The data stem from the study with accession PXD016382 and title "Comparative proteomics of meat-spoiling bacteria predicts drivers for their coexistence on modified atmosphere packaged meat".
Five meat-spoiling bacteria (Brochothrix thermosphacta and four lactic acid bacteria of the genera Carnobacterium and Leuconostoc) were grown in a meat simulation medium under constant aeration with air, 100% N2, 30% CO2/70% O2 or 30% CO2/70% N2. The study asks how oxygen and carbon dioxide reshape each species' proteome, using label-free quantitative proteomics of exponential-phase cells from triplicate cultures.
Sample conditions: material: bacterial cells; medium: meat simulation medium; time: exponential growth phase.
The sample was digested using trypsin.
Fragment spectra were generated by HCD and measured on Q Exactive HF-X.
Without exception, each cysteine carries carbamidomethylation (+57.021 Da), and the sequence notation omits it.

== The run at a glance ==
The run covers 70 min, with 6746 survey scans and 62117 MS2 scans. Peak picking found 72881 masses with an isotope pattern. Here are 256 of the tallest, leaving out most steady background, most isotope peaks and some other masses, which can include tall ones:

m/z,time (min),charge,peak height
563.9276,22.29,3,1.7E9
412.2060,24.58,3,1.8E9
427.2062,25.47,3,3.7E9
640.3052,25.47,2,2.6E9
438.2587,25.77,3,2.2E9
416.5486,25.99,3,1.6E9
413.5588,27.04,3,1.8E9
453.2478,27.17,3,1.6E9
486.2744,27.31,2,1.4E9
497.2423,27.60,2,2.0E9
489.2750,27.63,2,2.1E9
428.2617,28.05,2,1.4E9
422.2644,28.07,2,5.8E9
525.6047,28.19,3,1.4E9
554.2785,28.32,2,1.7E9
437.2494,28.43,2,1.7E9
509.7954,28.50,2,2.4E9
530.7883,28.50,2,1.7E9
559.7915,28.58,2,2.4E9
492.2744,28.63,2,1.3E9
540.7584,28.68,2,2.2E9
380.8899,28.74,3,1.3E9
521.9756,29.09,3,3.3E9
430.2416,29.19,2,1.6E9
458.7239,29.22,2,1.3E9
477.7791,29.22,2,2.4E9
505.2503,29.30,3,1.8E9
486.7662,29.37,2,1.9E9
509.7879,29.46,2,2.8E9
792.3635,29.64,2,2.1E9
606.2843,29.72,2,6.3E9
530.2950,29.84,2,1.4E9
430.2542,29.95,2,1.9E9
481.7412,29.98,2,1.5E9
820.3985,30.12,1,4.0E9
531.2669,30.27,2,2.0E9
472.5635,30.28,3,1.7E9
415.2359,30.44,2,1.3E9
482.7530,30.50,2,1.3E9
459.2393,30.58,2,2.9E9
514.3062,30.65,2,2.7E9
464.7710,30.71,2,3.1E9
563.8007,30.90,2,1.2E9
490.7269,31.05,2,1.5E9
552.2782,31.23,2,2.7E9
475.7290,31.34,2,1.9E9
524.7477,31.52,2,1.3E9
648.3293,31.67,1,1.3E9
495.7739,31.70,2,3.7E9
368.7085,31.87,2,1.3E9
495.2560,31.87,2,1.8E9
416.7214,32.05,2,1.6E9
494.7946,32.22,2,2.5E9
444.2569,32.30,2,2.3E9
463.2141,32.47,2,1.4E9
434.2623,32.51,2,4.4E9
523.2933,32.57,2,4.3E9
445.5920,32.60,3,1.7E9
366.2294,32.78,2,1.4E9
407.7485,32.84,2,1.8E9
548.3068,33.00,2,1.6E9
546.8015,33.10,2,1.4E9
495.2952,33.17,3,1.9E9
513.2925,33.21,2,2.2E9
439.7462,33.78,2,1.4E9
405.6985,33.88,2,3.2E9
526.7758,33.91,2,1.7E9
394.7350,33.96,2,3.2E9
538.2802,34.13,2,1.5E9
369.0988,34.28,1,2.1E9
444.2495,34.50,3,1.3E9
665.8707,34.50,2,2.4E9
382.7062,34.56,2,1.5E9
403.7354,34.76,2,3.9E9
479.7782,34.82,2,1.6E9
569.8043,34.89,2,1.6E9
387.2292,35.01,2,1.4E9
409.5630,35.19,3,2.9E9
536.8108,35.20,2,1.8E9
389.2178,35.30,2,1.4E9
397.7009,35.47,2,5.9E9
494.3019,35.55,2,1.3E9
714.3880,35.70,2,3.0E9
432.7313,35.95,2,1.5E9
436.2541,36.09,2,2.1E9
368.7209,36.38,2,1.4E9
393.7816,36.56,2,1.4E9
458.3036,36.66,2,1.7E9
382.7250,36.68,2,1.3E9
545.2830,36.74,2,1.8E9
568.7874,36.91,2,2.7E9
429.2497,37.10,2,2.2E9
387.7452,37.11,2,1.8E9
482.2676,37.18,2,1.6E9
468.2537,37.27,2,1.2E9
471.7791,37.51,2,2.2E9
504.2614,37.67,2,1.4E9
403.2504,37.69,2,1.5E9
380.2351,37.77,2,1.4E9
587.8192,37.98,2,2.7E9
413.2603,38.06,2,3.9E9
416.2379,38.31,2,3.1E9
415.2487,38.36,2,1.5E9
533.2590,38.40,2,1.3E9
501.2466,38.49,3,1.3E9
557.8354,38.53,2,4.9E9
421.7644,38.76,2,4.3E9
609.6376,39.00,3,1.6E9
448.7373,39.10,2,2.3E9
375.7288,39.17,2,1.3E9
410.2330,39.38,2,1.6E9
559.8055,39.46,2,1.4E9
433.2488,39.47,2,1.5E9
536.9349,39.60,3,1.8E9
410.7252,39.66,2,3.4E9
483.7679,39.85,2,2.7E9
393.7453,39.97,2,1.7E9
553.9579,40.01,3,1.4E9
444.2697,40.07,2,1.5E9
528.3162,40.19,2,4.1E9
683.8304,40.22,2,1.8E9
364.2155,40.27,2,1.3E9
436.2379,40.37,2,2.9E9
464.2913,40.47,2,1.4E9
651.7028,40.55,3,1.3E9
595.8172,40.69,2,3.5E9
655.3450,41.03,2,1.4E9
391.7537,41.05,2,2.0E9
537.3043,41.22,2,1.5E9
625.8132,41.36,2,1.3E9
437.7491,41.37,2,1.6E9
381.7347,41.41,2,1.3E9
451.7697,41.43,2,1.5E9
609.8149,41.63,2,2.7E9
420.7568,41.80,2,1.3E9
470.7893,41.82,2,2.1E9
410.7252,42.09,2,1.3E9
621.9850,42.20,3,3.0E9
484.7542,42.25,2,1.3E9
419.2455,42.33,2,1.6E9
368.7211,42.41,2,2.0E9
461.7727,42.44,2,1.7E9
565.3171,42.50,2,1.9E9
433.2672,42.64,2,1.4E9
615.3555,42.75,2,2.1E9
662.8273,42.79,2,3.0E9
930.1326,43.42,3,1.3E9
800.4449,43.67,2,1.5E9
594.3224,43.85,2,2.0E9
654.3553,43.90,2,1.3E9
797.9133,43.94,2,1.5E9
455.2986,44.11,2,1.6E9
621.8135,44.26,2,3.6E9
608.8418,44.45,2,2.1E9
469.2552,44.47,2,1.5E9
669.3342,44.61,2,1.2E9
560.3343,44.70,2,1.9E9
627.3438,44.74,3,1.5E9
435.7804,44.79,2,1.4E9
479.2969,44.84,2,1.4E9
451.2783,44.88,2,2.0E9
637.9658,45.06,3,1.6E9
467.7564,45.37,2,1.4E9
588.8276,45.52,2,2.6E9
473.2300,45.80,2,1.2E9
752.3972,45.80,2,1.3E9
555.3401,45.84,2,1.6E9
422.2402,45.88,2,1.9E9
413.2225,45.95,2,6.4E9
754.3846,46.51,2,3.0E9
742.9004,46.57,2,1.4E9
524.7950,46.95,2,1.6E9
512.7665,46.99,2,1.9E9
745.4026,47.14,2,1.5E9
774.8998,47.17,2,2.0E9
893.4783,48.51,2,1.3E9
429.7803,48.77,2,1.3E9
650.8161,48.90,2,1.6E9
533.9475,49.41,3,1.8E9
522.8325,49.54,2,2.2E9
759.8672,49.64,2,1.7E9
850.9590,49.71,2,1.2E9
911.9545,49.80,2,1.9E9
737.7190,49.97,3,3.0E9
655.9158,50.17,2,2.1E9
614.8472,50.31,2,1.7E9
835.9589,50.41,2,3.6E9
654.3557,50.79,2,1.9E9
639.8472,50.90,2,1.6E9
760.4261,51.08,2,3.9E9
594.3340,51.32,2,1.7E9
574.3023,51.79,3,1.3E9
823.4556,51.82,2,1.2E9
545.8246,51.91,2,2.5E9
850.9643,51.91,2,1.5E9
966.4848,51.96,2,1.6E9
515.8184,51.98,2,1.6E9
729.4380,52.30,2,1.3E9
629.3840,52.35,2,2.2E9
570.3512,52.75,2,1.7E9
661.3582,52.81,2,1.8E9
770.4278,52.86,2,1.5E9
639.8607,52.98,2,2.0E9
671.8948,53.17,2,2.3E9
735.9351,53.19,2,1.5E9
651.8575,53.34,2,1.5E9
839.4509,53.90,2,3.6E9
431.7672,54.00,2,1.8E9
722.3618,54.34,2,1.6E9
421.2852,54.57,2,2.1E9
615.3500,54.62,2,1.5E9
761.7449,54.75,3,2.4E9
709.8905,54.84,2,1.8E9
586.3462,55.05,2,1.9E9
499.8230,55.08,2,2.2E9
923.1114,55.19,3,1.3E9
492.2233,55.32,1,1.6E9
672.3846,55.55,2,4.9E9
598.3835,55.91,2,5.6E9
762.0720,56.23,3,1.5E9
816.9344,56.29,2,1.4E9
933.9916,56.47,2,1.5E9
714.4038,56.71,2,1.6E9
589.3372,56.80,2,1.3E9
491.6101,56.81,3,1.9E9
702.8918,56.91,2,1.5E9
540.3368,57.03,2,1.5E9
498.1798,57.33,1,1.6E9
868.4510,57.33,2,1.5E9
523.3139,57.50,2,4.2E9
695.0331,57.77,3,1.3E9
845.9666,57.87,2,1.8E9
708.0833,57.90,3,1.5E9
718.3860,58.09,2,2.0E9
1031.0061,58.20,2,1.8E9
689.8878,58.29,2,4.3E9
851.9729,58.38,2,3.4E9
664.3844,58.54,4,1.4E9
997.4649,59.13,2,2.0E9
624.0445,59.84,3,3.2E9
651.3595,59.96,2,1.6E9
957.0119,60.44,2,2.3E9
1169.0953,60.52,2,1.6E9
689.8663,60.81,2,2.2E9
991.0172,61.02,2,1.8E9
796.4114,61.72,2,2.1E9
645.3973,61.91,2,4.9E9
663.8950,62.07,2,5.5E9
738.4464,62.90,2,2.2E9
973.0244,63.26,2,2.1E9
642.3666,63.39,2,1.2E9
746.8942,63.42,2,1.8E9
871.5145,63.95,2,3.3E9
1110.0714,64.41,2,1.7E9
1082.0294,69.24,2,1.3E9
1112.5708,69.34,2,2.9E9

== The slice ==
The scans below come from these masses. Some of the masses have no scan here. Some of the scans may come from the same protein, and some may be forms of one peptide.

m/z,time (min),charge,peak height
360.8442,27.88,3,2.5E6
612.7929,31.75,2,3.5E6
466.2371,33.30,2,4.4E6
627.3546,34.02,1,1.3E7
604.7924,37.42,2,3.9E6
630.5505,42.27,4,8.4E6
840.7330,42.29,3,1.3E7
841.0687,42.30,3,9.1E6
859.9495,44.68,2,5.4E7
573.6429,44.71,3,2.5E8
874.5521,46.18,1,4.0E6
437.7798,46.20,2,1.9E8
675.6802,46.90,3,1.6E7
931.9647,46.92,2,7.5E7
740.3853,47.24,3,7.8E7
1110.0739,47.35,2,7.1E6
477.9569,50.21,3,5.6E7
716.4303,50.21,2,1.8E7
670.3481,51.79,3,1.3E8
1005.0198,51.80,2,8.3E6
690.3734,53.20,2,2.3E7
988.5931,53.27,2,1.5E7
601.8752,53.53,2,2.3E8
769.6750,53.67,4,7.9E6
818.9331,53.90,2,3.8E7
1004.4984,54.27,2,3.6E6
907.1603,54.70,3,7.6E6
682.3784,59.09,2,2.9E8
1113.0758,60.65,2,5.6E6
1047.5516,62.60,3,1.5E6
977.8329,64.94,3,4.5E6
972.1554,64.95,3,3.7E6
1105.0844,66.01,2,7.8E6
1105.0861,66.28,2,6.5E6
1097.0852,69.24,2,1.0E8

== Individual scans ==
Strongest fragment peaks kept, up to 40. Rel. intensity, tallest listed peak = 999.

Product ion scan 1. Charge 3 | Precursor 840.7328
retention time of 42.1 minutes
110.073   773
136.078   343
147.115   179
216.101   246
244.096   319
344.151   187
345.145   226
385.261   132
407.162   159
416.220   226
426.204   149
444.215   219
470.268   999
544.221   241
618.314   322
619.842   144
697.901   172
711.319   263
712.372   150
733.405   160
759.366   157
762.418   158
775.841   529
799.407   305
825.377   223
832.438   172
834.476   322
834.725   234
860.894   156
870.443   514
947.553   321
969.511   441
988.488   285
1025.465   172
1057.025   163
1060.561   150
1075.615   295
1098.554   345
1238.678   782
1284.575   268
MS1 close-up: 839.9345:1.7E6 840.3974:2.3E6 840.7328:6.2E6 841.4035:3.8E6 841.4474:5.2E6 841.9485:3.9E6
Fragment annotation: 147.12 = y1 +K; 470.27 = y4 +PPE; 712.37 = y7 +GAN; 799.41 = y8 +S; 870.44 = y9 +A; 969.51 = y10 +V; 1098.55 = y11 +E; 618.31 = y12++ +H; 988.49 = y18++; 1057.03 = y19++ +H; 759.37 = y20+++ +Y; 244.10 = b2 +NE; 407.16 = b3 +Y; 544.22 = b4 +H; 1284.58 = b10; 711.32 = b11++ +H; 775.84 = b12++ +E; 825.38 = b13++ +V; 860.89 = b14++ +A; 1025.47 = b18++; 345.15 = b5-H2O++; 216.10 = a2; 834.73 = prec-NH3+++; 110.07 = Imm-H; 136.08 = Imm-Y
Suggested sequence: NEYHYEATYLHEVASGANPPEK isolated at M+1 (secure)

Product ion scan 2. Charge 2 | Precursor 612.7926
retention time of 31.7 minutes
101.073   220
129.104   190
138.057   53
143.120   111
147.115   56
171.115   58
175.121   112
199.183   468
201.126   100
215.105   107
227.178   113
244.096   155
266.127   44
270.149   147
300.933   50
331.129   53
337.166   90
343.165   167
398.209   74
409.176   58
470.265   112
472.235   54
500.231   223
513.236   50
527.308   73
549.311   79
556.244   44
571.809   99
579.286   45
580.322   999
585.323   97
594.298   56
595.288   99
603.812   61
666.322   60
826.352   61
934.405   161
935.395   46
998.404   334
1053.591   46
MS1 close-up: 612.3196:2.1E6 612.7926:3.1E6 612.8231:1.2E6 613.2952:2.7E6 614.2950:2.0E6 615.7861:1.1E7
Fragment annotation: 147.12 = y1 +K; 409.18 = y3 +M[Oxidation]D; 579.29 = y5 +AV; 666.32 = y6 +S; 826.35 = y7 +C; 998.40 = y9 +GD; 556.24 = y10++ +I; 227.18 = b2 +II; 129.10 = y1-H2O; 934.41 = y9-CH4SO; 199.18 = a2
Suggested sequence: IIGDCSAVM[Oxidation]DK (secure)

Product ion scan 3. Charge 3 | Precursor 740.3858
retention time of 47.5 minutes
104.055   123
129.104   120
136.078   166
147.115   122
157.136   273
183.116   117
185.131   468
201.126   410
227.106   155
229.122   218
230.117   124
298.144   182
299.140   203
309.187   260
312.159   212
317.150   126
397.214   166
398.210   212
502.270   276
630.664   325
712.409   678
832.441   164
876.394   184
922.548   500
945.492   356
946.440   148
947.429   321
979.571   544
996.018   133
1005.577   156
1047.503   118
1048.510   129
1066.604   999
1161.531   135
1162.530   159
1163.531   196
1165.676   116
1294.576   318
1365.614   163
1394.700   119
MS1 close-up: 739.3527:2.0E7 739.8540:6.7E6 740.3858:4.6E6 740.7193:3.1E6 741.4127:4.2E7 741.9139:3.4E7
Fragment annotation: 147.12 = y1 +K; 1394.70 = y11; 832.44 = y14++ +AVV; 945.49 = y16++ +PE; 630.66 = y16+++; 996.02 = y17++ +T; 229.12 = b2 +EV; 129.10 = y1-H2O; 312.16 = b3-H2O; 201.13 = a2; 136.08 = Imm-Y
Suggested sequence: EVTPEAVVYQENDELKEVK (probable)

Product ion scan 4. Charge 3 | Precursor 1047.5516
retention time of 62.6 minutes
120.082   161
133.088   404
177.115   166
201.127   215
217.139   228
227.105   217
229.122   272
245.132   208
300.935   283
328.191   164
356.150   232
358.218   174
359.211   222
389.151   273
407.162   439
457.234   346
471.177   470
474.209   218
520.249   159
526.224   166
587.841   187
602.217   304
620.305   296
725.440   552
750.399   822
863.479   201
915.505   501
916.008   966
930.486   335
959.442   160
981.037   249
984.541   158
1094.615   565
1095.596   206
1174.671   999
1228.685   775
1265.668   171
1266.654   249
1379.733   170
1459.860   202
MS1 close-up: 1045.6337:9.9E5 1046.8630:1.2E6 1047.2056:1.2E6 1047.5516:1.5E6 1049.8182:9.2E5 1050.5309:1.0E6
Fragment annotation: 750.40 = y6; 863.48 = y7 +L; 1174.67 = y10 +PTL; 587.84 = y10++; 407.16 = b3 +EYN; 520.25 = b4 +L; 389.15 = b3-H2O; 457.23 = b8-H2O++; 474.21 = int(CIEA); 120.08 = Imm-F
Suggested sequence: EYNLPADKISITCIEAM[Oxidation]PTLLPMFVEK isolated at M+1 (uncertain)

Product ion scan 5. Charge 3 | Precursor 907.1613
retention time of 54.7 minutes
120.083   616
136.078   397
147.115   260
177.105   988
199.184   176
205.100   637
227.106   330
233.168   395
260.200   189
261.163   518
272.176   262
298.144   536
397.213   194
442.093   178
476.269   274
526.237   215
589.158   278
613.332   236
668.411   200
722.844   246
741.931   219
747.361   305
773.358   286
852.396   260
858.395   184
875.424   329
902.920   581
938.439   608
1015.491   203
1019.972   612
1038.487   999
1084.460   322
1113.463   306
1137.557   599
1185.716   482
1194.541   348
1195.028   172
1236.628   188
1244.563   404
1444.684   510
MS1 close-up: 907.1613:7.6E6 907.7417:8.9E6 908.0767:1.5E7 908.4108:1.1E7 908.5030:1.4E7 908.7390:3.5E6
Fragment annotation: 147.12 = y1 +K; 260.20 = y2 +L; 747.36 = y6; 875.42 = y7 +Q; 1038.49 = y8 +Y; 1137.56 = y9 +V; 1236.63 = y10 +V; 261.16 = b2 +FL; 741.93 = b14++; 858.40 = y7-NH3; 233.17 = a2; 298.14 = int(PEA); 397.21 = int(PEAV); 668.41 = int(PIKEVT); 120.08 = Imm-F; 136.08 = Imm-Y
Suggested sequence: FLVGTPIKEVTPEAVVYQENDELK isolated at M+1 (probable)

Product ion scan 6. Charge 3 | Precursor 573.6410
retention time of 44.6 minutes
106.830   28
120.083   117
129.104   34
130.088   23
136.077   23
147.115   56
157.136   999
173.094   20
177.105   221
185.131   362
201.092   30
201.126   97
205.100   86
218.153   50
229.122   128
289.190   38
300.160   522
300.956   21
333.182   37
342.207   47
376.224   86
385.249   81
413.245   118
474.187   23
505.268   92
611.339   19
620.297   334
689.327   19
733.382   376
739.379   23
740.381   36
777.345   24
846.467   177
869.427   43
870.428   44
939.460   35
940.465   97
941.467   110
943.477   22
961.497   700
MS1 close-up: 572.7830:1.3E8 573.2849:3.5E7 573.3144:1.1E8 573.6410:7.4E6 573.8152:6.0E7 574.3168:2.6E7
Fragment annotation: 147.12 = y1 +K; 777.35 = b6; 130.09 = y1-NH3; 120.08 = Imm-F
Suggested sequence: TCDRPFPTTAQIALK (uncertain)

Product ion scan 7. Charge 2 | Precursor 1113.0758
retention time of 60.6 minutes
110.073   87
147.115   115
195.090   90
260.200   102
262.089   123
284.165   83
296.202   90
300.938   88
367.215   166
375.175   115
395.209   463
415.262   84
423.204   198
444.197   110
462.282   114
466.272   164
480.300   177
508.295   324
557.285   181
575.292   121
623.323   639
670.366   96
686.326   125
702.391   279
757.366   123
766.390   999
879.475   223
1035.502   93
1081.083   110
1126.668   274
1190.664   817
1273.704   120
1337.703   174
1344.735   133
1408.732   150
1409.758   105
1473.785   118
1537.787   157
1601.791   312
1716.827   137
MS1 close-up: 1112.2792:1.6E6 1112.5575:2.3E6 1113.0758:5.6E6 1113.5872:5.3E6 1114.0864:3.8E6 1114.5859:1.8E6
Fragment annotation: 147.12 = y1 +K; 766.39 = y6; 879.48 = y7 +L; 1190.66 = y10 +PTL; 1337.70 = y11 +M[Oxidation]; 1408.73 = y12 +A; 1537.79 = y13 +E; 415.26 = b4; 575.29 = b5 +C; 1035.50 = b9; 702.39 = y6-CH4SO; 1126.67 = y10-CH4SO; 1273.70 = y11-CH4SO; 1344.74 = y12-CH4SO; 1473.79 = y13-CH4SO; 296.20 = b3-H2O; 557.29 = b5-H2O; 670.37 = b6-H2O; 1081.08 = prec-CH4SO++; 262.09 = int(TC); 375.18 = int(ITC)
Suggested sequence: ISITCIEAM[Oxidation]PTLLPM[Oxidation]FVEK (probable)
Probably co-isolated: SIGHIDPGAMSSGYLFEAMLK, charge 2, m/z 1112.56; its peaks: 260.20 = y2; 395.21 = b4; 462.28 = y4; 508.30 = b5; 623.32 = b6; 1601.79 = y15; 1716.83 = y16

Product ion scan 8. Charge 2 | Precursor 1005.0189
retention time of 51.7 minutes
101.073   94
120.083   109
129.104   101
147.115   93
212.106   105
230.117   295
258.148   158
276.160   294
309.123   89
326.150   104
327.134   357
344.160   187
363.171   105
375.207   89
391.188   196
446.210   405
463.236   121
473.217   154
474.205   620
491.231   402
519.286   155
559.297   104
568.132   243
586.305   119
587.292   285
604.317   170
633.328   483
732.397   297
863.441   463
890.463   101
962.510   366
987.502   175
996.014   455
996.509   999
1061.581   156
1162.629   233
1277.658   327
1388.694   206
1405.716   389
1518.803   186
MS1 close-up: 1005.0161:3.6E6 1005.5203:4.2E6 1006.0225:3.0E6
Fragment annotation: 147.12 = y1 +K; 276.16 = y2 +E; 391.19 = y3 +D; 519.29 = y4 +K; 633.33 = y5 +N; 732.40 = y6 +V; 863.44 = y7 +M; 962.51 = y8 +V; 1061.58 = y9 +V; 1162.63 = y10 +T; 1277.66 = y11 +D; 1405.72 = y12 +Q; 1518.80 = y13 +I; 890.46 = y15++ +NF; 230.12 = b2 +QT; 344.16 = b3 +N; 491.23 = b4 +F; 604.32 = b5 +I; 129.10 = y1-H2O; 258.15 = y2-H2O; 1388.69 = y12-NH3; 212.11 = b2-H2O; 326.15 = b3-H2O; 327.13 = b3-NH3; 473.22 = b4-H2O; 474.21 = b4-NH3; 586.31 = b5-H2O; 587.29 = b5-NH3; 101.07 = a1; 463.24 = a4; 996.01 = prec-H2O++; 996.51 = prec-NH3++; 363.17 = int(TNF); 375.21 = int(NFI); 120.08 = Imm-F
Suggested sequence: QTNFIQDTVVMVNKDEK (secure)

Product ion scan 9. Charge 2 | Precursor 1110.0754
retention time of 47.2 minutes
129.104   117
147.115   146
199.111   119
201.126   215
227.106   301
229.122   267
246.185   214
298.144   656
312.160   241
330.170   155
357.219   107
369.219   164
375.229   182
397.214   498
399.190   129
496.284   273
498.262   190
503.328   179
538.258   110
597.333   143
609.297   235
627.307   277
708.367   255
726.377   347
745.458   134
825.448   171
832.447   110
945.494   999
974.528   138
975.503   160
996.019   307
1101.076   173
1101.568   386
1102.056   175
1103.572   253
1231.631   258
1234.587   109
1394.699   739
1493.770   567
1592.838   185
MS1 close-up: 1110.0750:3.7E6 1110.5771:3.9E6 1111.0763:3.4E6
The same neutral mass as scan 3, in a different charge state and at about the same time. The peaks in common include that scan's b2, y1, y11, y14++, y16++ and y17++.
Fragment annotation: 147.12 = y1 +K; 246.19 = y2 +V; 375.23 = y3 +E; 503.33 = y4 +K; 745.46 = y6 +EL; 974.53 = y8 +ND; 1103.57 = y9 +E; 1231.63 = y10 +Q; 1394.70 = y11 +Y; 1493.77 = y12 +V; 1592.84 = y13 +V; 832.45 = y14++ +A; 945.49 = y16++ +PE; 996.02 = y17++ +T; 229.12 = b2 +EV; 330.17 = b3 +T; 627.31 = b6 +PEA; 726.38 = b7 +V; 825.45 = b8 +V; 129.10 = y1-H2O; 357.22 = y3-H2O; 312.16 = b3-H2O; 538.26 = b5-H2O; 609.30 = b6-H2O; 708.37 = b7-H2O; 201.13 = a2; 1101.08 = prec-H2O++; 1101.57 = prec-NH3++; 199.11 = int(TP); 227.11 = int(PE); 298.14 = int(PEA); 397.21 = int(PEAV); 399.19 = int(TPEA); 496.28 = int(PEAVV)
Suggested sequence: EVTPEAVVYQENDELKEVK (secure)

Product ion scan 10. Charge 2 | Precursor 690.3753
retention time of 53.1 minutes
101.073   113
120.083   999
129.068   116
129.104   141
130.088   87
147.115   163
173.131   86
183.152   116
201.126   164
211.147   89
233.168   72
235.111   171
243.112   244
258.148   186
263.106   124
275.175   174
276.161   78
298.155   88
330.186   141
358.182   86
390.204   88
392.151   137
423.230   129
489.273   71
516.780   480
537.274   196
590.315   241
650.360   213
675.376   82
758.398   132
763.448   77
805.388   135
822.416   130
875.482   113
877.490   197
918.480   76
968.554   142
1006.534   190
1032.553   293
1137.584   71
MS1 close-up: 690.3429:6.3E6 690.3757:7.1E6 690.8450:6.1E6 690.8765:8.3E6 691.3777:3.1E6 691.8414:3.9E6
Fragment annotation: 147.12 = y1 +K; 275.18 = y2 +Q; 390.20 = y3 +D; 489.27 = y4 +V; 675.38 = y6 +SV; 822.42 = y7 +M[Oxidation]; 1032.55 = y9 +PI; 516.78 = y9++; 590.32 = y10++ +F; 201.13 = b2 +IS; 129.10 = y1-H2O; 130.09 = y1-NH3; 258.15 = y2-NH3; 805.39 = y7-NH3; 918.48 = y8-NH3; 968.55 = y9-CH4SO; 330.19 = b3-H2O; 173.13 = a2; 183.15 = int(PI-CO); 211.15 = int(PI); 235.11 = int(SF); 358.18 = int(PIM[Oxidation]); 101.07 = Imm-Q; 120.08 = Imm-F
Suggested sequence: ISFPIM[Oxidation]SVVDQK (secure)
Probably co-isolated: GANMENILNFEK, charge 2, m/z 690.34; its peaks: 129.07 = b2; 243.11 = b3; 276.16 = y2; 423.23 = y3; 537.27 = y4; 650.36 = y5; 763.45 = y6; 877.49 = y7; 1006.53 = y8

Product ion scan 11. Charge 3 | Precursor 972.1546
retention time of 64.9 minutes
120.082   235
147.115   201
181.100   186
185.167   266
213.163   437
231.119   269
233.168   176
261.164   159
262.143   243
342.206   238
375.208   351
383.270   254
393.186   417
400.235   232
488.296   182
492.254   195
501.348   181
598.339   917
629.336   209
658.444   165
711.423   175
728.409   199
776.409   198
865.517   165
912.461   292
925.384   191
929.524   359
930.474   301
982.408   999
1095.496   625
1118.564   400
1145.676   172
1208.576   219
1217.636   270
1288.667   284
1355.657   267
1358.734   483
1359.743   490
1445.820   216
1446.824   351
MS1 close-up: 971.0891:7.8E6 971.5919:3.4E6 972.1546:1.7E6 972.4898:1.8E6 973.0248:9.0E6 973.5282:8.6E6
Fragment annotation: 147.12 = y1 +K; 262.14 = y2 +D; 393.19 = y3 +M; 492.25 = y4 +V; 925.38 = y8; 982.41 = y9 +G; 1095.50 = y10 +I; 1208.58 = y11 +I; 1355.66 = y12 +F; 231.12 = b2 +VM; 930.47 = b9; 912.46 = b9-H2O; 629.34 = int(PGYPTI); 120.08 = Imm-F
Suggested sequence: VMVAEDLTAPGYPTIFIIGDCSAVMDK isolated at M+1 (probable)

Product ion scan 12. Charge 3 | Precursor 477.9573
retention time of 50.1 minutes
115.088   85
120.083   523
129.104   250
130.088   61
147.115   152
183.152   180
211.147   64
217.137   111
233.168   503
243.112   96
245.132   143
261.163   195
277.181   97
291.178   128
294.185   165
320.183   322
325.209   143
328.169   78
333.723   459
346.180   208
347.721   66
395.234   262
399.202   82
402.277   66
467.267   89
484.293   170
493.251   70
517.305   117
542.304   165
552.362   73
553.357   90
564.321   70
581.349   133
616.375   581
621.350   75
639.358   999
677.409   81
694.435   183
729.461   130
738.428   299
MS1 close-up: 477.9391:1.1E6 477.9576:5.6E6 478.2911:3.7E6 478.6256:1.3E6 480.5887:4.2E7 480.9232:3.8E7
Fragment annotation: 147.12 = y1 +K; 294.19 = y2 +F; 395.23 = y3 +T; 542.30 = y4 +F; 639.36 = y5 +P; 320.18 = y5++; 738.43 = y6 +V; 484.29 = b4; 581.35 = b5 +P; 291.18 = b5++; 694.44 = b6 +I; 347.72 = b6++; 129.10 = y1-H2O; 130.09 = y1-NH3; 621.35 = y5-H2O; 467.27 = b4-NH3; 564.32 = b5-NH3; 677.41 = b6-NH3; 183.15 = int(PI-CO); 211.15 = int(PI); 217.14 = int(PF-CO); 243.11 = int(NQ); 245.13 = int(PF); 328.17 = int(PFT-H2O); 346.18 = int(PFT); 493.25 = int(PFTF); 120.08 = Imm-F
Suggested sequence: IKNQPIVPFTFK (secure)

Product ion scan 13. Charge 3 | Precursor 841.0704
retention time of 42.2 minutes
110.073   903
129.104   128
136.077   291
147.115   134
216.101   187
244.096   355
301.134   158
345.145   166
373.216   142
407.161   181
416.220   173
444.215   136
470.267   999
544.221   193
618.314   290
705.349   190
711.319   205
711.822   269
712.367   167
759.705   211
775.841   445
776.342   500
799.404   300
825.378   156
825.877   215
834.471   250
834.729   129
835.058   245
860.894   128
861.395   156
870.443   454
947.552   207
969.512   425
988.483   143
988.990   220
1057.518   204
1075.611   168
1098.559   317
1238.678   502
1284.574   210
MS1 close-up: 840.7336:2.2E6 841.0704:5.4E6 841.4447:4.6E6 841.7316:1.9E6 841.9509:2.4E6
Fragment annotation: 147.12 = y1 +K; 373.22 = y3 +PE; 470.27 = y4 +P; 712.37 = y7 +GAN; 799.40 = y8 +S; 870.44 = y9 +A; 969.51 = y10 +V; 1098.56 = y11 +E; 618.31 = y12++ +H; 988.48 = y18++; 244.10 = b2 +NE; 407.16 = b3 +Y; 544.22 = b4 +H; 1284.57 = b10; 711.32 = b11++ +H; 775.84 = b12++ +E; 825.38 = b13++ +V; 860.89 = b14++ +A; 129.10 = y1-H2O; 345.15 = b5-H2O++; 216.10 = a2; 834.73 = prec-NH3+++; 301.13 = int(YH); 110.07 = Imm-H; 136.08 = Imm-Y; 711.82 = b11++ M+1; 776.34 = b12++ M+1; 825.88 = b13++ M+1; 835.06 = prec-NH3+++ M+1; 861.40 = b14++ M+1; 988.99 = y18++ M+1
Suggested sequence: NEYHYEATYLHEVASGANPPEK isolated at M+2 (secure)

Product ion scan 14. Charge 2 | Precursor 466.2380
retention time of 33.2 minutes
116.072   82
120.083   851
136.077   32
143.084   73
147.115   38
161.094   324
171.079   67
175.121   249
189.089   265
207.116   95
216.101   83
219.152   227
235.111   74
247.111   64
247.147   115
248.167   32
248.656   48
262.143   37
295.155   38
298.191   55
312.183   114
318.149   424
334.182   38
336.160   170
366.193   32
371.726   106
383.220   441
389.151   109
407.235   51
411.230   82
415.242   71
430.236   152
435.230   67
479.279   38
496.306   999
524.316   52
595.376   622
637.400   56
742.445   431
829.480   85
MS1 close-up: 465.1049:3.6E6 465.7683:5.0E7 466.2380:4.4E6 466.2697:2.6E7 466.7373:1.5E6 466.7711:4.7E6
Fragment annotation: 147.12 = y1 +K; 262.14 = y2 +D; 430.24 = y4 +PA; 389.15 = b3 +[Gln->pyro-Glu]-QYN; 247.11 = a2; 136.08 = Imm-Y
Suggested sequence: [Gln->pyro-Glu]-QYNLPADK (probable)

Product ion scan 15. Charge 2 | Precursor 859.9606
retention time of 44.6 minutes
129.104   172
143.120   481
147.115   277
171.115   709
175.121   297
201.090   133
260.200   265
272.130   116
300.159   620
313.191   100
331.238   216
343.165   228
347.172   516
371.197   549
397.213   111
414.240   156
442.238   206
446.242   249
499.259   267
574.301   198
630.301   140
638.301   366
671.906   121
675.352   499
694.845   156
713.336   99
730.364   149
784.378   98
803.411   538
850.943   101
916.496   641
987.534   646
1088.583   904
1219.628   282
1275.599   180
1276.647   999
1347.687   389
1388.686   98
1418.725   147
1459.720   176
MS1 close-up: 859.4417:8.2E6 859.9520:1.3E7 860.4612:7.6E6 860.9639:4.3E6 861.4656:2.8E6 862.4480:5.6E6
Fragment annotation: 147.12 = y1 +K; 260.20 = y2 +L; 331.24 = y3 +A; 671.91 = y12++; 1275.60 = b11; 638.30 = b11++; 1388.69 = b12 +I; 694.85 = b12++; 1459.72 = b13 +A; 730.36 = b13++; 129.10 = y1-H2O
Suggested sequence: TCDRPFPTTAQIALK (probable)
Probably co-isolated: AVEAAGMTALQTQVGDR, charge 2, m/z 859.44; its peaks: 171.12 = b2; 175.12 = y1; 300.16 = b3; 347.17 = y3; 371.20 = b4; 442.24 = b5; 446.24 = y4; 499.26 = b6; 574.30 = y5; 630.30 = b7; 675.35 = y6; 803.41 = y7; 916.50 = y8; 987.53 = y9; 1088.58 = y10; 1219.63 = y11; 1276.65 = y12; 1347.69 = y13; 1418.73 = y14

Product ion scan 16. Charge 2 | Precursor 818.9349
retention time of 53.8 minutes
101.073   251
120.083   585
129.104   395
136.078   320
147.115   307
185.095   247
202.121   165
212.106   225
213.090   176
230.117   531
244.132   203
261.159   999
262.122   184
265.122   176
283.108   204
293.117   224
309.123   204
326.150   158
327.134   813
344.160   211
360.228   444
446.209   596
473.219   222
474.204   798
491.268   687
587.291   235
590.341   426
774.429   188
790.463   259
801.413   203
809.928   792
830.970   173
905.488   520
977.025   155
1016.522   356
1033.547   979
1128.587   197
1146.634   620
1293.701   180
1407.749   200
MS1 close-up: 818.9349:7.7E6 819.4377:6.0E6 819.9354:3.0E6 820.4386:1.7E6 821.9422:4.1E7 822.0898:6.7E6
Against scan 8, the neutral mass is about 372.17 Da lighter. Shared peaks include scan 8's b2, b3 and y1. Moved by the same mass: scan 8's y5 to 261.16 (y2 here), y6 to 360.23 (y3 here), y7 to 491.27 (y4 here), y8 to 590.34 (y5 here), y10 to 790.46 (y7 here).
Fragment annotation: 147.12 = y1 +K; 261.16 = y2 +N; 360.23 = y3 +V; 491.27 = y4 +M; 590.34 = y5 +V; 790.46 = y7 +TV; 905.49 = y8 +D; 1033.55 = y9 +Q; 1146.63 = y10 +I; 1293.70 = y11 +F; 1407.75 = y12 +N; 230.12 = b2 +QT; 344.16 = b3 +N; 129.10 = y1-H2O; 244.13 = y2-NH3; 1016.52 = y9-NH3; 212.11 = b2-H2O; 213.09 = b2-NH3; 326.15 = b3-H2O; 327.13 = b3-NH3; 473.22 = b4-H2O; 474.20 = b4-NH3; 587.29 = b5-NH3; 1128.59 = b10-H2O; 101.07 = a1; 202.12 = a2; 809.93 = prec-H2O++; 262.12 = int(NF); 120.08 = Imm-F
Suggested sequence: QTNFIQDTVVMVNK (secure)

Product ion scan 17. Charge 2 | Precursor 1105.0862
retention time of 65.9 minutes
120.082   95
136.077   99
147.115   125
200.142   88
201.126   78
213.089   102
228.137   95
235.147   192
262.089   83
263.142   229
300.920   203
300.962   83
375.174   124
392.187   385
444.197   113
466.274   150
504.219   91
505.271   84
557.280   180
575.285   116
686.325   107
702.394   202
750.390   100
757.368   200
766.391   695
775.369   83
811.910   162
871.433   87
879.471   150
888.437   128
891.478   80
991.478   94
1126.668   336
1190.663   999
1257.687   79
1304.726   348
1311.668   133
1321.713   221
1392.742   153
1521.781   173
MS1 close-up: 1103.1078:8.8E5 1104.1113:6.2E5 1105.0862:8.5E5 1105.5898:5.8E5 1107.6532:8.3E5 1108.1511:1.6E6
Relative to scan 7, the neutral mass is about 15.98 Da lighter. Recurring here: that scan's b5, y1, y6, y7 and y10. Shifted by that mass: that scan's y11 to 1321.71, y12 to 1392.74, y13 to 1521.78.
Fragment annotation: 147.12 = y1 +K; 766.39 = y6; 879.47 = y7 +L; 1190.66 = y10 +PTL; 1321.71 = y11 +M; 1392.74 = y12 +A; 1521.78 = y13 +E; 201.13 = b2 +IS; 575.29 = b5 +ITC; 505.27 = y4-NH3; 702.39 = y6-CH4SO; 1126.67 = y10-CH4SO; 557.28 = b5-H2O; 262.09 = int(TC); 375.17 = int(ITC); 504.22 = int(TCIE); 120.08 = Imm-F
Suggested sequence: ISITCIEAMPTLLPM[Oxidation]FVEK (secure)

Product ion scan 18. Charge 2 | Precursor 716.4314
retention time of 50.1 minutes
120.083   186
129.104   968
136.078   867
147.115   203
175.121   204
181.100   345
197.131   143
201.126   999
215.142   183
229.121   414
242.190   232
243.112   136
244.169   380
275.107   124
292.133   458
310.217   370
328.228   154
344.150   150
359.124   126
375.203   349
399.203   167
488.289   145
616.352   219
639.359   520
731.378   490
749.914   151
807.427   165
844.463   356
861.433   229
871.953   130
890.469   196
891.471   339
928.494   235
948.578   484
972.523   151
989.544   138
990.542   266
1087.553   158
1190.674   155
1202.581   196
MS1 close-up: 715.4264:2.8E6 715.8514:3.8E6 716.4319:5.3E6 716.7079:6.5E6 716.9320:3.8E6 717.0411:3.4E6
Fragment annotation: 147.12 = y1 +K; 639.36 = y5; 1190.67 = y10; 242.19 = b2 +IK; 120.08 = Imm-F
Suggested sequence: IKNQPIVPFTFK (probable)

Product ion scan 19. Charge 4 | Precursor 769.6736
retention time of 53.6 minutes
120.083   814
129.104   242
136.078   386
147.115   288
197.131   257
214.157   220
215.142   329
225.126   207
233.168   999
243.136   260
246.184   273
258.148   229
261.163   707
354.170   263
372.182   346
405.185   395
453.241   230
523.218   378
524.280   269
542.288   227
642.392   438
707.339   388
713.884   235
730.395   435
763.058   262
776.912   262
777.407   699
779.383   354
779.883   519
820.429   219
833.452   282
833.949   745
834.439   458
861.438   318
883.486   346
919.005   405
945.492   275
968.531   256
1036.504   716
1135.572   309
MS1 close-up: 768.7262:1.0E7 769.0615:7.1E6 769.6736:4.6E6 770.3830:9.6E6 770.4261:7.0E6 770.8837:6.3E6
Fragment annotation: 147.12 = y1 +K; 246.18 = y2 +V; 945.49 = y16++; 261.16 = b2 +FL; 968.53 = b9-NH3; 233.17 = a2; 120.08 = Imm-F; 136.08 = Imm-Y
Suggested sequence: FLVGTPIKEVTPEAVVYQENDELKEVK isolated at M+1 (uncertain)

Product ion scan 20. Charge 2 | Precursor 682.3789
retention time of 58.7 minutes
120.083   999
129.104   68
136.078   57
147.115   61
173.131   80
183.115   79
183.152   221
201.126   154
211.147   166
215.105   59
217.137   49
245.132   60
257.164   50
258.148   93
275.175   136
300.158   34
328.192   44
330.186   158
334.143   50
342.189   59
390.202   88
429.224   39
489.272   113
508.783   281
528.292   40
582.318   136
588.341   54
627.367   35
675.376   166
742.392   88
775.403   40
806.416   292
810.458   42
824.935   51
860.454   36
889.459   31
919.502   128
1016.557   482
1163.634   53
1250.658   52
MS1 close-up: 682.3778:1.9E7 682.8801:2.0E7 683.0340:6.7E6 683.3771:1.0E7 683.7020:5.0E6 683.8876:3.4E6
Compared with scan 10, the neutral mass is about 15.99 Da lighter. The peaks in common include scan 10's b2, y1, y2, y3, y4 and y6. Moved by the same mass, divided by the ion's charge: that scan's y7 to 806.42, y9 to 1016.56, y9++ to 508.78, y10++ to 582.32.
Fragment annotation: 147.12 = y1 +K; 275.18 = y2 +Q; 390.20 = y3 +D; 489.27 = y4 +V; 588.34 = y5 +V; 675.38 = y6 +S; 806.42 = y7 +M; 919.50 = y8 +I; 1016.56 = y9 +P; 508.78 = y9++; 1163.63 = y10 +F; 582.32 = y10++; 1250.66 = y11 +S; 201.13 = b2 +IS; 129.10 = y1-H2O; 257.16 = y2-H2O; 258.15 = y2-NH3; 183.12 = b2-H2O; 330.19 = b3-H2O; 173.13 = a2; 183.15 = int(PI-CO); 211.15 = int(PI); 215.11 = int(VD); 217.14 = int(FP-CO); 245.13 = int(FP); 342.19 = int(PIM); 429.22 = int(PIMS); 528.29 = int(PIMSV); 120.08 = Imm-F
Suggested sequence: ISFPIMSVVDQK (secure)

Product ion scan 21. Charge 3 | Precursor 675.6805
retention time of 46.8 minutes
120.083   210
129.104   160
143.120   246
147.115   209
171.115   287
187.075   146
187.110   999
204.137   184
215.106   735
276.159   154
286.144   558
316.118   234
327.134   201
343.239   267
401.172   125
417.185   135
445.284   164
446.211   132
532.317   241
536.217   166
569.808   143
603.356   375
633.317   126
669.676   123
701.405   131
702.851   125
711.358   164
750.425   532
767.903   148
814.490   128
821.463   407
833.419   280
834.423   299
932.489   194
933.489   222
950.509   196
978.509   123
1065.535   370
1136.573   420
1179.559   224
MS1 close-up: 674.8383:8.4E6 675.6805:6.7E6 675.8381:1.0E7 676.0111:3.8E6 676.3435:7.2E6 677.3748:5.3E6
Relative to scan 8, the neutral mass is about 16.00 Da heavier. Shared peaks include scan 8's y1 and y2. Shifted by that mass: scan 8's y8 to 978.51.
Fragment annotation: 147.12 = y1 +K; 276.16 = y2 +E; 978.51 = y8; 711.36 = y12++; 767.90 = y13++ +I; 129.10 = y1-H2O; 702.85 = y12-NH3++; 327.13 = b3-NH3; 669.68 = prec-H2O+++; 120.08 = Imm-F
Suggested sequence: QTNFIQDTVVM[Oxidation]VNKDEK (probable)
Probably co-isolated: DVADEAFASGALGK, charge 2, m/z 675.84; its peaks: 204.14 = y2; 215.11 = b2; 286.14 = b3; 401.17 = b4; 445.28 = y5; 532.32 = y6; 603.36 = y7; 750.43 = y8; 821.46 = y9; 950.51 = y10; 1065.54 = y11; 1136.57 = y12

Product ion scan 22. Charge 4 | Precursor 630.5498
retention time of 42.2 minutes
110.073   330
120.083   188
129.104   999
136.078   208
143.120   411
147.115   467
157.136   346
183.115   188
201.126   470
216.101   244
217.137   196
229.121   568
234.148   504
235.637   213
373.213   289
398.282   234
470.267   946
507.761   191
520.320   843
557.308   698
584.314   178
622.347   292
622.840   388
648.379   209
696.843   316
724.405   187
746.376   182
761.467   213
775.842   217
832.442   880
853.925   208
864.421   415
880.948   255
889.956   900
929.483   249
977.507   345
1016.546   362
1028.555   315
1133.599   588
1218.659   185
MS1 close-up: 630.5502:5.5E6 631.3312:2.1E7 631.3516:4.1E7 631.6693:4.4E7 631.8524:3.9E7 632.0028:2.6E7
Fragment annotation: 147.12 = y1 +K; 373.21 = y3 +PE; 470.27 = y4 +P; 235.64 = y4++; 584.31 = y5 +N; 775.84 = b12++; 129.10 = y1-H2O; 216.10 = a2; 110.07 = Imm-H; 136.08 = Imm-Y
Suggested sequence: NEYHYEATYLHEVASGANPPEK (uncertain)
Probably co-isolated: KGVLSWEEVSK, charge 2, m/z 631.35; its peaks: 234.15 = y2; 398.28 = b4; 864.42 = y7; 929.48 = b8; 977.51 = y8; 1028.56 = b9; 1133.60 = y10

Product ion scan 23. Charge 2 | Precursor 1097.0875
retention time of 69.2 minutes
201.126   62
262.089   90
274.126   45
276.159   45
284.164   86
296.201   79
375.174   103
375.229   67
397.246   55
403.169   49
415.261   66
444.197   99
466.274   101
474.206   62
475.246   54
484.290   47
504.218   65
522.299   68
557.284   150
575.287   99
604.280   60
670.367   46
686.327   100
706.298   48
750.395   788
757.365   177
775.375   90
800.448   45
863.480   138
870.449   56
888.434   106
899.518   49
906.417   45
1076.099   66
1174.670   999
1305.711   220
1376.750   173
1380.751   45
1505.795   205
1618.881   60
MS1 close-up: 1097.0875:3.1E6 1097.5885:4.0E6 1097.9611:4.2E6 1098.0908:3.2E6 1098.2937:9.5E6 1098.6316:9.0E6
Against scan 17, this peptide measures about 16.00 Da lighter. Recurring here: that scan's b2. Moved by the same mass: scan 17's y6 to 750.40, y7 to 863.48, y10 to 1174.67, y11 to 1305.71, y12 to 1376.75.
Fragment annotation: 276.16 = y2 +EK; 375.23 = y3 +V; 522.30 = y4 +F; 750.40 = y6 +PM; 863.48 = y7 +L; 1174.67 = y10 +PTL; 1305.71 = y11 +M; 1376.75 = y12 +A; 1505.80 = y13 +E; 1618.88 = y14 +I; 201.13 = b2 +IS; 415.26 = b4 +IT; 296.20 = b3-H2O; 397.25 = b4-H2O; 557.28 = b5-H2O; 670.37 = b6-H2O; 870.45 = b8-H2O; 262.09 = int(TC); 274.13 = int(CI); 375.17 = int(ITC); 403.17 = int(CIE); 474.21 = int(CIEA); 475.25 = int(PMFV); 504.22 = int(TCIE)
Suggested sequence: ISITCIEAMPTLLPMFVEK (secure)

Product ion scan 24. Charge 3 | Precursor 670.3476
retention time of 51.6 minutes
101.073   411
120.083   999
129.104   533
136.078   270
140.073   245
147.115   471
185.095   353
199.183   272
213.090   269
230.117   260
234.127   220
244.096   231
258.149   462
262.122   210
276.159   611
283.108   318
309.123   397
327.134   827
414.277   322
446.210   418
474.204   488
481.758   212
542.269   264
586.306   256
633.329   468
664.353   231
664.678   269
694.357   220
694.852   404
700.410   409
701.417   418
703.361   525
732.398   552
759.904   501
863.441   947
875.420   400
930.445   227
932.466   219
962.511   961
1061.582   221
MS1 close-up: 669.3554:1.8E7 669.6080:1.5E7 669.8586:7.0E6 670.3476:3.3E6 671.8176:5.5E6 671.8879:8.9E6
The same neutral mass as scan 8, at another charge and at about the same time. Recurring here: that scan's b2, y1, y2, y5, y6, y7, y8 and y9.
Fragment annotation: 147.12 = y1 +K; 276.16 = y2 +E; 633.33 = y5 +NKD; 732.40 = y6 +V; 863.44 = y7 +M; 962.51 = y8 +V; 481.76 = y8++; 1061.58 = y9 +V; 703.36 = y12++ +QDT; 759.90 = y13++ +I; 230.12 = b2 +QT; 129.10 = y1-H2O; 258.15 = y2-H2O; 694.36 = y12-H2O++; 694.85 = y12-NH3++; 932.47 = y16-NH3++; 213.09 = b2-NH3; 327.13 = b3-NH3; 474.20 = b4-NH3; 586.31 = b5-H2O; 930.45 = b8-H2O; 101.07 = a1; 664.68 = prec-NH3+++; 234.13 = int(NF-CO); 244.10 = int(QD); 262.12 = int(NF); 120.08 = Imm-F
Suggested sequence: QTNFIQDTVVMVNKDEK (secure)

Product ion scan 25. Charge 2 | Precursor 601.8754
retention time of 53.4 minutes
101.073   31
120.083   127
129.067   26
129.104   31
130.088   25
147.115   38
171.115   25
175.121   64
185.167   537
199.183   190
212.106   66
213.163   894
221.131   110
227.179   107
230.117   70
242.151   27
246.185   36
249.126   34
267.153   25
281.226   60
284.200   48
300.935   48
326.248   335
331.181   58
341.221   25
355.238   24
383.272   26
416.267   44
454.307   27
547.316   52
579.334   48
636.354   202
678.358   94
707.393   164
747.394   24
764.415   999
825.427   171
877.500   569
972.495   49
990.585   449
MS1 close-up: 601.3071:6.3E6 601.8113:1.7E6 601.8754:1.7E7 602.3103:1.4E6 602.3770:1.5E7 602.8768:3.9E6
Fragment annotation: 175.12 = y1 +R; 416.27 = y4 +AGL; 579.33 = y5 +Y; 636.35 = y6 +G; 707.39 = y7 +A; 764.42 = y8 +G; 877.50 = y9 +L; 990.59 = y10 +I; 213.16 = b2 +IV; 326.25 = b3 +I; 747.39 = y8-NH3; 185.17 = a2; 171.12 = int(LG); 199.18 = int(IL-CO); 227.18 = int(IL); 242.15 = int(LGA); 284.20 = int(ILG); 355.24 = int(ILGA); 383.27 = int(VILG)
Suggested sequence: IVILGAGYAGLR (secure)
Probably co-isolated: GATFFMSDVVK, charge 2, m/z 601.31; its peaks: 129.07 = b2; 147.12 = y1; 230.12 = b3; 246.19 = y2; 547.32 = y5; 678.36 = y6; 825.43 = y7; 972.50 = y8

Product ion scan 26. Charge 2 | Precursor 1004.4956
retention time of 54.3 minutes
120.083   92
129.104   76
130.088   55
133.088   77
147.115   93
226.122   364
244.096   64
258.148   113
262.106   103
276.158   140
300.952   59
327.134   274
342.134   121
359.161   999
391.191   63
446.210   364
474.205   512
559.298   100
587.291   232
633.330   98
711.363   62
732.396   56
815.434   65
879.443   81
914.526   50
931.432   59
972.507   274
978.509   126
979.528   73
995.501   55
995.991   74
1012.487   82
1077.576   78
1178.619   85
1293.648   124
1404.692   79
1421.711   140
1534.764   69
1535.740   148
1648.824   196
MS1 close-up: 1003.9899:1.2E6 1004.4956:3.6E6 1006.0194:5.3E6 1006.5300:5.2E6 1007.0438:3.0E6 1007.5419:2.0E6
Against scan 21, the neutral mass is about 17.04 Da lighter. Recurring here: that scan's y1, y2, y8 and y12++.
Fragment annotation: 147.12 = y1 +K; 276.16 = y2 +E; 391.19 = y3 +D; 633.33 = y5 +NK; 732.40 = y6 +V; 879.44 = y7 +M[Oxidation]; 978.51 = y8 +V; 1077.58 = y9 +V; 1178.62 = y10 +T; 1293.65 = y11 +D; 1421.71 = y12 +Q; 711.36 = y12++; 327.13 = b3 +[Gln->pyro-Glu]-QTN; 474.21 = b4 +F; 587.29 = b5 +I; 931.43 = b8 +QDT; 129.10 = y1-H2O; 130.09 = y1-NH3; 258.15 = y2-H2O; 815.43 = y7-CH4SO; 1404.69 = y12-NH3; 1012.49 = b9-H2O; 446.21 = a4; 559.30 = a5; 972.51 = prec-CH4SO++; 995.50 = prec-H2O++; 995.99 = prec-NH3++; 244.10 = int(QD); 120.08 = Imm-F
Suggested sequence: [Gln->pyro-Glu]-QTNFIQDTVVM[Oxidation]VNKDEK (probable)

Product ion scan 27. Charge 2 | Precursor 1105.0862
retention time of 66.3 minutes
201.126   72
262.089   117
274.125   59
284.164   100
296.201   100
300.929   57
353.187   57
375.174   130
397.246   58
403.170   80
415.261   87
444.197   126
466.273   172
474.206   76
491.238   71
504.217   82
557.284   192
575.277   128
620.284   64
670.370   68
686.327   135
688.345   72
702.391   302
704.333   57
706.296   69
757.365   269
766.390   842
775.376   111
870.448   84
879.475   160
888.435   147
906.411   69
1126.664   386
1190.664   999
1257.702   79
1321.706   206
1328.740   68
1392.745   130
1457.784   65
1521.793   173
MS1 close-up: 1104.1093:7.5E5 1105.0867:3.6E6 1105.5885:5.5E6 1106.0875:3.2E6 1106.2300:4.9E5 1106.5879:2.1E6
The same precursor as scan 17 and at about the same time. Shared peaks include scan 17's b2, y6, y7, y10, y11, y12 and y13.
Fragment annotation: 766.39 = y6; 879.48 = y7 +L; 1190.66 = y10 +PTL; 1321.71 = y11 +M; 1392.75 = y12 +A; 1521.79 = y13 +E; 201.13 = b2 +IS; 415.26 = b4 +IT; 702.39 = y6-CH4SO; 1126.66 = y10-CH4SO; 1257.70 = y11-CH4SO; 1328.74 = y12-CH4SO; 1457.78 = y13-CH4SO; 296.20 = b3-H2O; 397.25 = b4-H2O; 557.28 = b5-H2O; 670.37 = b6-H2O; 870.45 = b8-H2O; 262.09 = int(TC); 274.13 = int(CI); 375.17 = int(ITC); 403.17 = int(CIE); 474.21 = int(CIEA); 491.24 = int(PM[Oxidation]FV); 504.22 = int(TCIE); 620.28 = int(PM[Oxidation]FVE)
Suggested sequence: ISITCIEAMPTLLPM[Oxidation]FVEK (secure)

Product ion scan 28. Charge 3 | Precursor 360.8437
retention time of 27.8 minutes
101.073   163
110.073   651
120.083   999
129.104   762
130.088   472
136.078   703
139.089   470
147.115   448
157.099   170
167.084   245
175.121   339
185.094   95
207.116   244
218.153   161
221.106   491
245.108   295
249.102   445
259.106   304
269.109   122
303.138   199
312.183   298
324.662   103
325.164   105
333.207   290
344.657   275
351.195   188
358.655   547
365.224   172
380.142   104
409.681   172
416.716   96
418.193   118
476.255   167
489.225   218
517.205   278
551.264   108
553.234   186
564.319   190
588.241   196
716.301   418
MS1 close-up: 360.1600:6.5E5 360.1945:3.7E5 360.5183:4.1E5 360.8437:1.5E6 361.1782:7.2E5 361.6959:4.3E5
Fragment annotation: 147.12 = y1 +K; 218.15 = y2 +A; 365.22 = y3 +F; 564.32 = y5 +AQ; 351.20 = y6++ +H; 416.72 = y7++ +M; 249.10 = b2 +[Glu->pyro-Glu]-EH; 380.14 = b3 +M; 517.21 = b4 +H; 259.11 = b4++; 588.24 = b5 +A; 716.30 = b6 +Q; 358.66 = b6++; 129.10 = y1-H2O; 130.09 = y1-NH3; 476.26 = y4-NH3; 221.11 = a2; 269.11 = int(HM); 101.07 = Imm-Q; 110.07 = Imm-H; 120.08 = Imm-F
Suggested sequence: [Glu->pyro-Glu]-EHMHAQFAK (favoured)

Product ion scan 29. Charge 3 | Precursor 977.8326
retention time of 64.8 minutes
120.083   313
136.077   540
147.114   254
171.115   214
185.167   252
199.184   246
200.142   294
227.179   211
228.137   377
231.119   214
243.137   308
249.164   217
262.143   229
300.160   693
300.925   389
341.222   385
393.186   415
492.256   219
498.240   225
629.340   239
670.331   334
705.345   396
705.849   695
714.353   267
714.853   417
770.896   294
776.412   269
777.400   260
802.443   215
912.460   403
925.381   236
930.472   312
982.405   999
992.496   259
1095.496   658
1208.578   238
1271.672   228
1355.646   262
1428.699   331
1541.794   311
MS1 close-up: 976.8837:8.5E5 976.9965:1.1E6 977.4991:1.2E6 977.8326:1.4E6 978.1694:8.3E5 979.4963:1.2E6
Fragment annotation: 147.11 = y1 +K; 262.14 = y2 +D; 393.19 = y3 +M; 492.26 = y4 +V; 925.38 = y8; 982.41 = y9 +G; 1095.50 = y10 +I; 1208.58 = y11 +I; 1355.65 = y12 +F; 231.12 = b2 +VM; 930.47 = b9; 912.46 = b9-H2O; 300.16 = int(VAE); 120.08 = Imm-F; 136.08 = Imm-Y
Suggested sequence: VMVAEDLTAP[Oxidation]GYPTIFIIGDCSAVMDK isolated at M+2 (probable); or VMVAEDLTAPGYP[Oxidation]TIFIIGDCSAVMDK isolated at M+2 (outside chance)

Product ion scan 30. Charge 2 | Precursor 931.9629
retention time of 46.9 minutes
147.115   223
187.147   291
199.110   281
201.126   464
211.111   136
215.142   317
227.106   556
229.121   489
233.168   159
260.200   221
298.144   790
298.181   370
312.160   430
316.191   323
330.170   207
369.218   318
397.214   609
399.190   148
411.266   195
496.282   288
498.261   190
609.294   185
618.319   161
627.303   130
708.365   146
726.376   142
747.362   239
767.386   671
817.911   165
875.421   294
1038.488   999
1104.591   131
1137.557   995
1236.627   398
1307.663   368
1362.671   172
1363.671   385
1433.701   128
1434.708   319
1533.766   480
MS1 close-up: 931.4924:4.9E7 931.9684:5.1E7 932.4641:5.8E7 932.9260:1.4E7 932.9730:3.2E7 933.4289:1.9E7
Compared with scan 3, this peptide measures about 356.22 Da lighter. The peaks in common include scan 3's b2 and y1. Shifted by that mass, divided by the ion's charge: scan 3's y11 to 1038.49 (y8 here), y16++ to 767.39 (y13++ here), y17++ to 817.91 (y14++ here).
Fragment annotation: 147.12 = y1 +K; 260.20 = y2 +L; 618.32 = y5 +NDE; 747.36 = y6 +E; 875.42 = y7 +Q; 1038.49 = y8 +Y; 1137.56 = y9 +V; 1236.63 = y10 +V; 1307.66 = y11 +A; 1533.77 = y13 +PE; 767.39 = y13++; 817.91 = y14++ +T; 229.12 = b2 +EV; 330.17 = b3 +T; 627.30 = b6 +PEA; 726.38 = b7 +V; 211.11 = b2-H2O; 312.16 = b3-H2O; 609.29 = b6-H2O; 708.37 = b7-H2O; 201.13 = a2; 199.11 = int(TP); 227.11 = int(PE); 298.14 = int(PEA); 298.18 = int(VTP); 397.21 = int(PEAV); 399.19 = int(TPEA); 496.28 = int(PEAVV)
Suggested sequence: EVTPEAVVYQENDELK (probable)

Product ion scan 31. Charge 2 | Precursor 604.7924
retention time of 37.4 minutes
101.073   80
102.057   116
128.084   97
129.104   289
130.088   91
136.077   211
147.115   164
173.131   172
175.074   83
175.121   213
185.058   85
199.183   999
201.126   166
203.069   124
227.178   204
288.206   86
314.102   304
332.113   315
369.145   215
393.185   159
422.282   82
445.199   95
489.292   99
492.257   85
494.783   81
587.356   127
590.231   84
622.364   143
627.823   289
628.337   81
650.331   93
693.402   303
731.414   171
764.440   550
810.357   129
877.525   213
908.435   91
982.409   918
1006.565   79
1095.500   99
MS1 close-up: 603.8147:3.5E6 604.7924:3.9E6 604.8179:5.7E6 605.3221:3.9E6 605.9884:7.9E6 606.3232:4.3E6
Compared with scan 2, the neutral mass is about 16.00 Da lighter. The peaks in common include scan 2's b2 and y1. Shifted by that mass: scan 2's y3 to 393.19, y6 to 650.33, y7 to 810.36, y9 to 982.41.
Fragment annotation: 147.12 = y1 +K; 393.19 = y3 +MD; 492.26 = y4 +V; 650.33 = y6 +SA; 810.36 = y7 +C; 982.41 = y9 +GD; 1095.50 = y10 +I; 227.18 = b2 +II; 129.10 = y1-H2O; 130.09 = y1-NH3; 199.18 = a2
Suggested sequence: IIGDCSAVMDK (secure)

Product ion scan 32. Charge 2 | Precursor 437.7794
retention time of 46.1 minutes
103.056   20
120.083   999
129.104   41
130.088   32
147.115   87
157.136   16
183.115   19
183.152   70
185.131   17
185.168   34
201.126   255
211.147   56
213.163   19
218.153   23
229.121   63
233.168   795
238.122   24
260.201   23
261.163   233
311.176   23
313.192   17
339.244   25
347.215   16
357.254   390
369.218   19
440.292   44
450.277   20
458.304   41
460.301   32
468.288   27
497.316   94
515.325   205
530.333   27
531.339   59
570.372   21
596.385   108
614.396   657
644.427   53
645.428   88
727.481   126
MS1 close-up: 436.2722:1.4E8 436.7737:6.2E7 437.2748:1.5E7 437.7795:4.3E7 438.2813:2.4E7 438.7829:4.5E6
Fragment annotation: 147.12 = y1 +K; 260.20 = y2 +I; 357.25 = y3 +P; 458.30 = y4 +T; 515.33 = y5 +G; 614.40 = y6 +V; 727.48 = y7 +L; 261.16 = b2 +FL; 129.10 = y1-H2O; 130.09 = y1-NH3; 339.24 = y3-H2O; 440.29 = y4-H2O; 497.32 = y5-H2O; 596.39 = y6-H2O; 233.17 = a2; 183.15 = int(PI-CO); 185.17 = int(LV-CO); 211.15 = int(PI); 213.16 = int(LV); 369.22 = int(GTPI); 120.08 = Imm-F
Suggested sequence: FLVGTPIK (secure)

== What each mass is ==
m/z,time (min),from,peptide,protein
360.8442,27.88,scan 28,[Glu->pyro-Glu]-EHMHAQFAK (uncertain),"NAD(P)/FAD-dependent oxidoreductase (A0AAW8R6H7), if the peptide is right"
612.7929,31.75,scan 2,IIGDCSAVM[Oxidation]DK,NAD(P)/FAD-dependent oxidoreductase (A0AAW8R6H7)
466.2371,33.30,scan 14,[Gln->pyro-Glu]-QYNLPADK,a variant or close relative of NAD(P)/FAD-dependent oxidoreductase (A0AAW8R6H7)
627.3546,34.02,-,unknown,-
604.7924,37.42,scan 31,IIGDCSAVMDK,NAD(P)/FAD-dependent oxidoreductase (A0AAW8R6H7)
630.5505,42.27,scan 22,NEYHYEATYLHEVASGANPPEK (uncertain),"NAD(P)/FAD-dependent oxidoreductase (A0AAW8R6H7), if the peptide is right"
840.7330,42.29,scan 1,NEYHYEATYLHEVASGANPPEK isolated at M+1,NAD(P)/FAD-dependent oxidoreductase (A0AAW8R6H7)
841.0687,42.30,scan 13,NEYHYEATYLHEVASGANPPEK isolated at M+2,NAD(P)/FAD-dependent oxidoreductase (A0AAW8R6H7)
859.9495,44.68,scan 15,TCDRPFPTTAQIALK,NAD(P)/FAD-dependent oxidoreductase (A0AAW8R6H7)
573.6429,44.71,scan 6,TCDRPFPTTAQIALK (uncertain),"NAD(P)/FAD-dependent oxidoreductase (A0AAW8R6H7), if the peptide is right"
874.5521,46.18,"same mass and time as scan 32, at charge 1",FLVGTPIK,NAD(P)/FAD-dependent oxidoreductase (A0AAW8R6H7)
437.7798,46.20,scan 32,FLVGTPIK,NAD(P)/FAD-dependent oxidoreductase (A0AAW8R6H7)
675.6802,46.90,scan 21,QTNFIQDTVVM[Oxidation]VNKDEK,NAD(P)/FAD-dependent oxidoreductase (A0AAW8R6H7)
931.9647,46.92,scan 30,EVTPEAVVYQENDELK,NAD(P)/FAD-dependent oxidoreductase (A0AAW8R6H7)
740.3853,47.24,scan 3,EVTPEAVVYQENDELKEVK,NAD(P)/FAD-dependent oxidoreductase (A0AAW8R6H7)
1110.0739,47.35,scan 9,EVTPEAVVYQENDELKEVK,NAD(P)/FAD-dependent oxidoreductase (A0AAW8R6H7)
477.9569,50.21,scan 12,IKNQPIVPFTFK,NAD(P)/FAD-dependent oxidoreductase (A0AAW8R6H7)
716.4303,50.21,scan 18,IKNQPIVPFTFK,NAD(P)/FAD-dependent oxidoreductase (A0AAW8R6H7)
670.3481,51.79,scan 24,QTNFIQDTVVMVNKDEK,NAD(P)/FAD-dependent oxidoreductase (A0AAW8R6H7)
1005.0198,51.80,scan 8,QTNFIQDTVVMVNKDEK,NAD(P)/FAD-dependent oxidoreductase (A0AAW8R6H7)
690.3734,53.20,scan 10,ISFPIM[Oxidation]SVVDQK,NAD(P)/FAD-dependent oxidoreductase (A0AAW8R6H7)
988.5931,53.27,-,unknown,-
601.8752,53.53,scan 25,IVILGAGYAGLR,NAD(P)/FAD-dependent oxidoreductase (A0AAW8R6H7)
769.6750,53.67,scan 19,FLVGTPIKEVTPEAVVYQENDELKEVK isolated at M+1 (only a guess),"NAD(P)/FAD-dependent oxidoreductase (A0AAW8R6H7), if the peptide is right"
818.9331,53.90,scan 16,QTNFIQDTVVMVNK,NAD(P)/FAD-dependent oxidoreductase (A0AAW8R6H7)
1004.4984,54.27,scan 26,[Gln->pyro-Glu]-QTNFIQDTVVM[Oxidation]VNKDEK,NAD(P)/FAD-dependent oxidoreductase (A0AAW8R6H7)
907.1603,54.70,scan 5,FLVGTPIKEVTPEAVVYQENDELK isolated at M+1,NAD(P)/FAD-dependent oxidoreductase (A0AAW8R6H7)
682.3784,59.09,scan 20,ISFPIMSVVDQK,NAD(P)/FAD-dependent oxidoreductase (A0AAW8R6H7)
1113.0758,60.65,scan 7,ISITCIEAM[Oxidation]PTLLPM[Oxidation]FVEK,NAD(P)/FAD-dependent oxidoreductase (A0AAW8R6H7)
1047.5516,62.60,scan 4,EYNLPADKISITCIEAM[Oxidation]PTLLPMFVEK isolated at M+1 (uncertain),"NAD(P)/FAD-dependent oxidoreductase (A0AAW8R6H7), if the peptide is right"
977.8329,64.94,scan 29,VMVAEDLTAP[Oxidation]GYPTIFIIGDCSAVMDK isolated at M+2 (site uncertain),NAD(P)/FAD-dependent oxidoreductase (A0AAW8R6H7)
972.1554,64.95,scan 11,VMVAEDLTAPGYPTIFIIGDCSAVMDK isolated at M+1,NAD(P)/FAD-dependent oxidoreductase (A0AAW8R6H7)
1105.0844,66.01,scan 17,ISITCIEAMPTLLPM[Oxidation]FVEK,NAD(P)/FAD-dependent oxidoreductase (A0AAW8R6H7)
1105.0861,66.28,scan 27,ISITCIEAMPTLLPM[Oxidation]FVEK,NAD(P)/FAD-dependent oxidoreductase (A0AAW8R6H7)
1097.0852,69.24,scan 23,ISITCIEAMPTLLPMFVEK,NAD(P)/FAD-dependent oxidoreductase (A0AAW8R6H7)

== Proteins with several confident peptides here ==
- Scans 1, 2, 3, 5, 7, 8, 9, 10, 11, 12, 13, 14, 15, 16, 17, 18, 20, 21, 23, 24, 25, 26, 27, 29, 30, 31 and 32: 15 peptides of NAD(P)/FAD-dependent oxidoreductase (MX635_02985, A0AAW8R6H7) or of its close relatives. Scans 4, 6, 19, 22 and 28 may belong here too.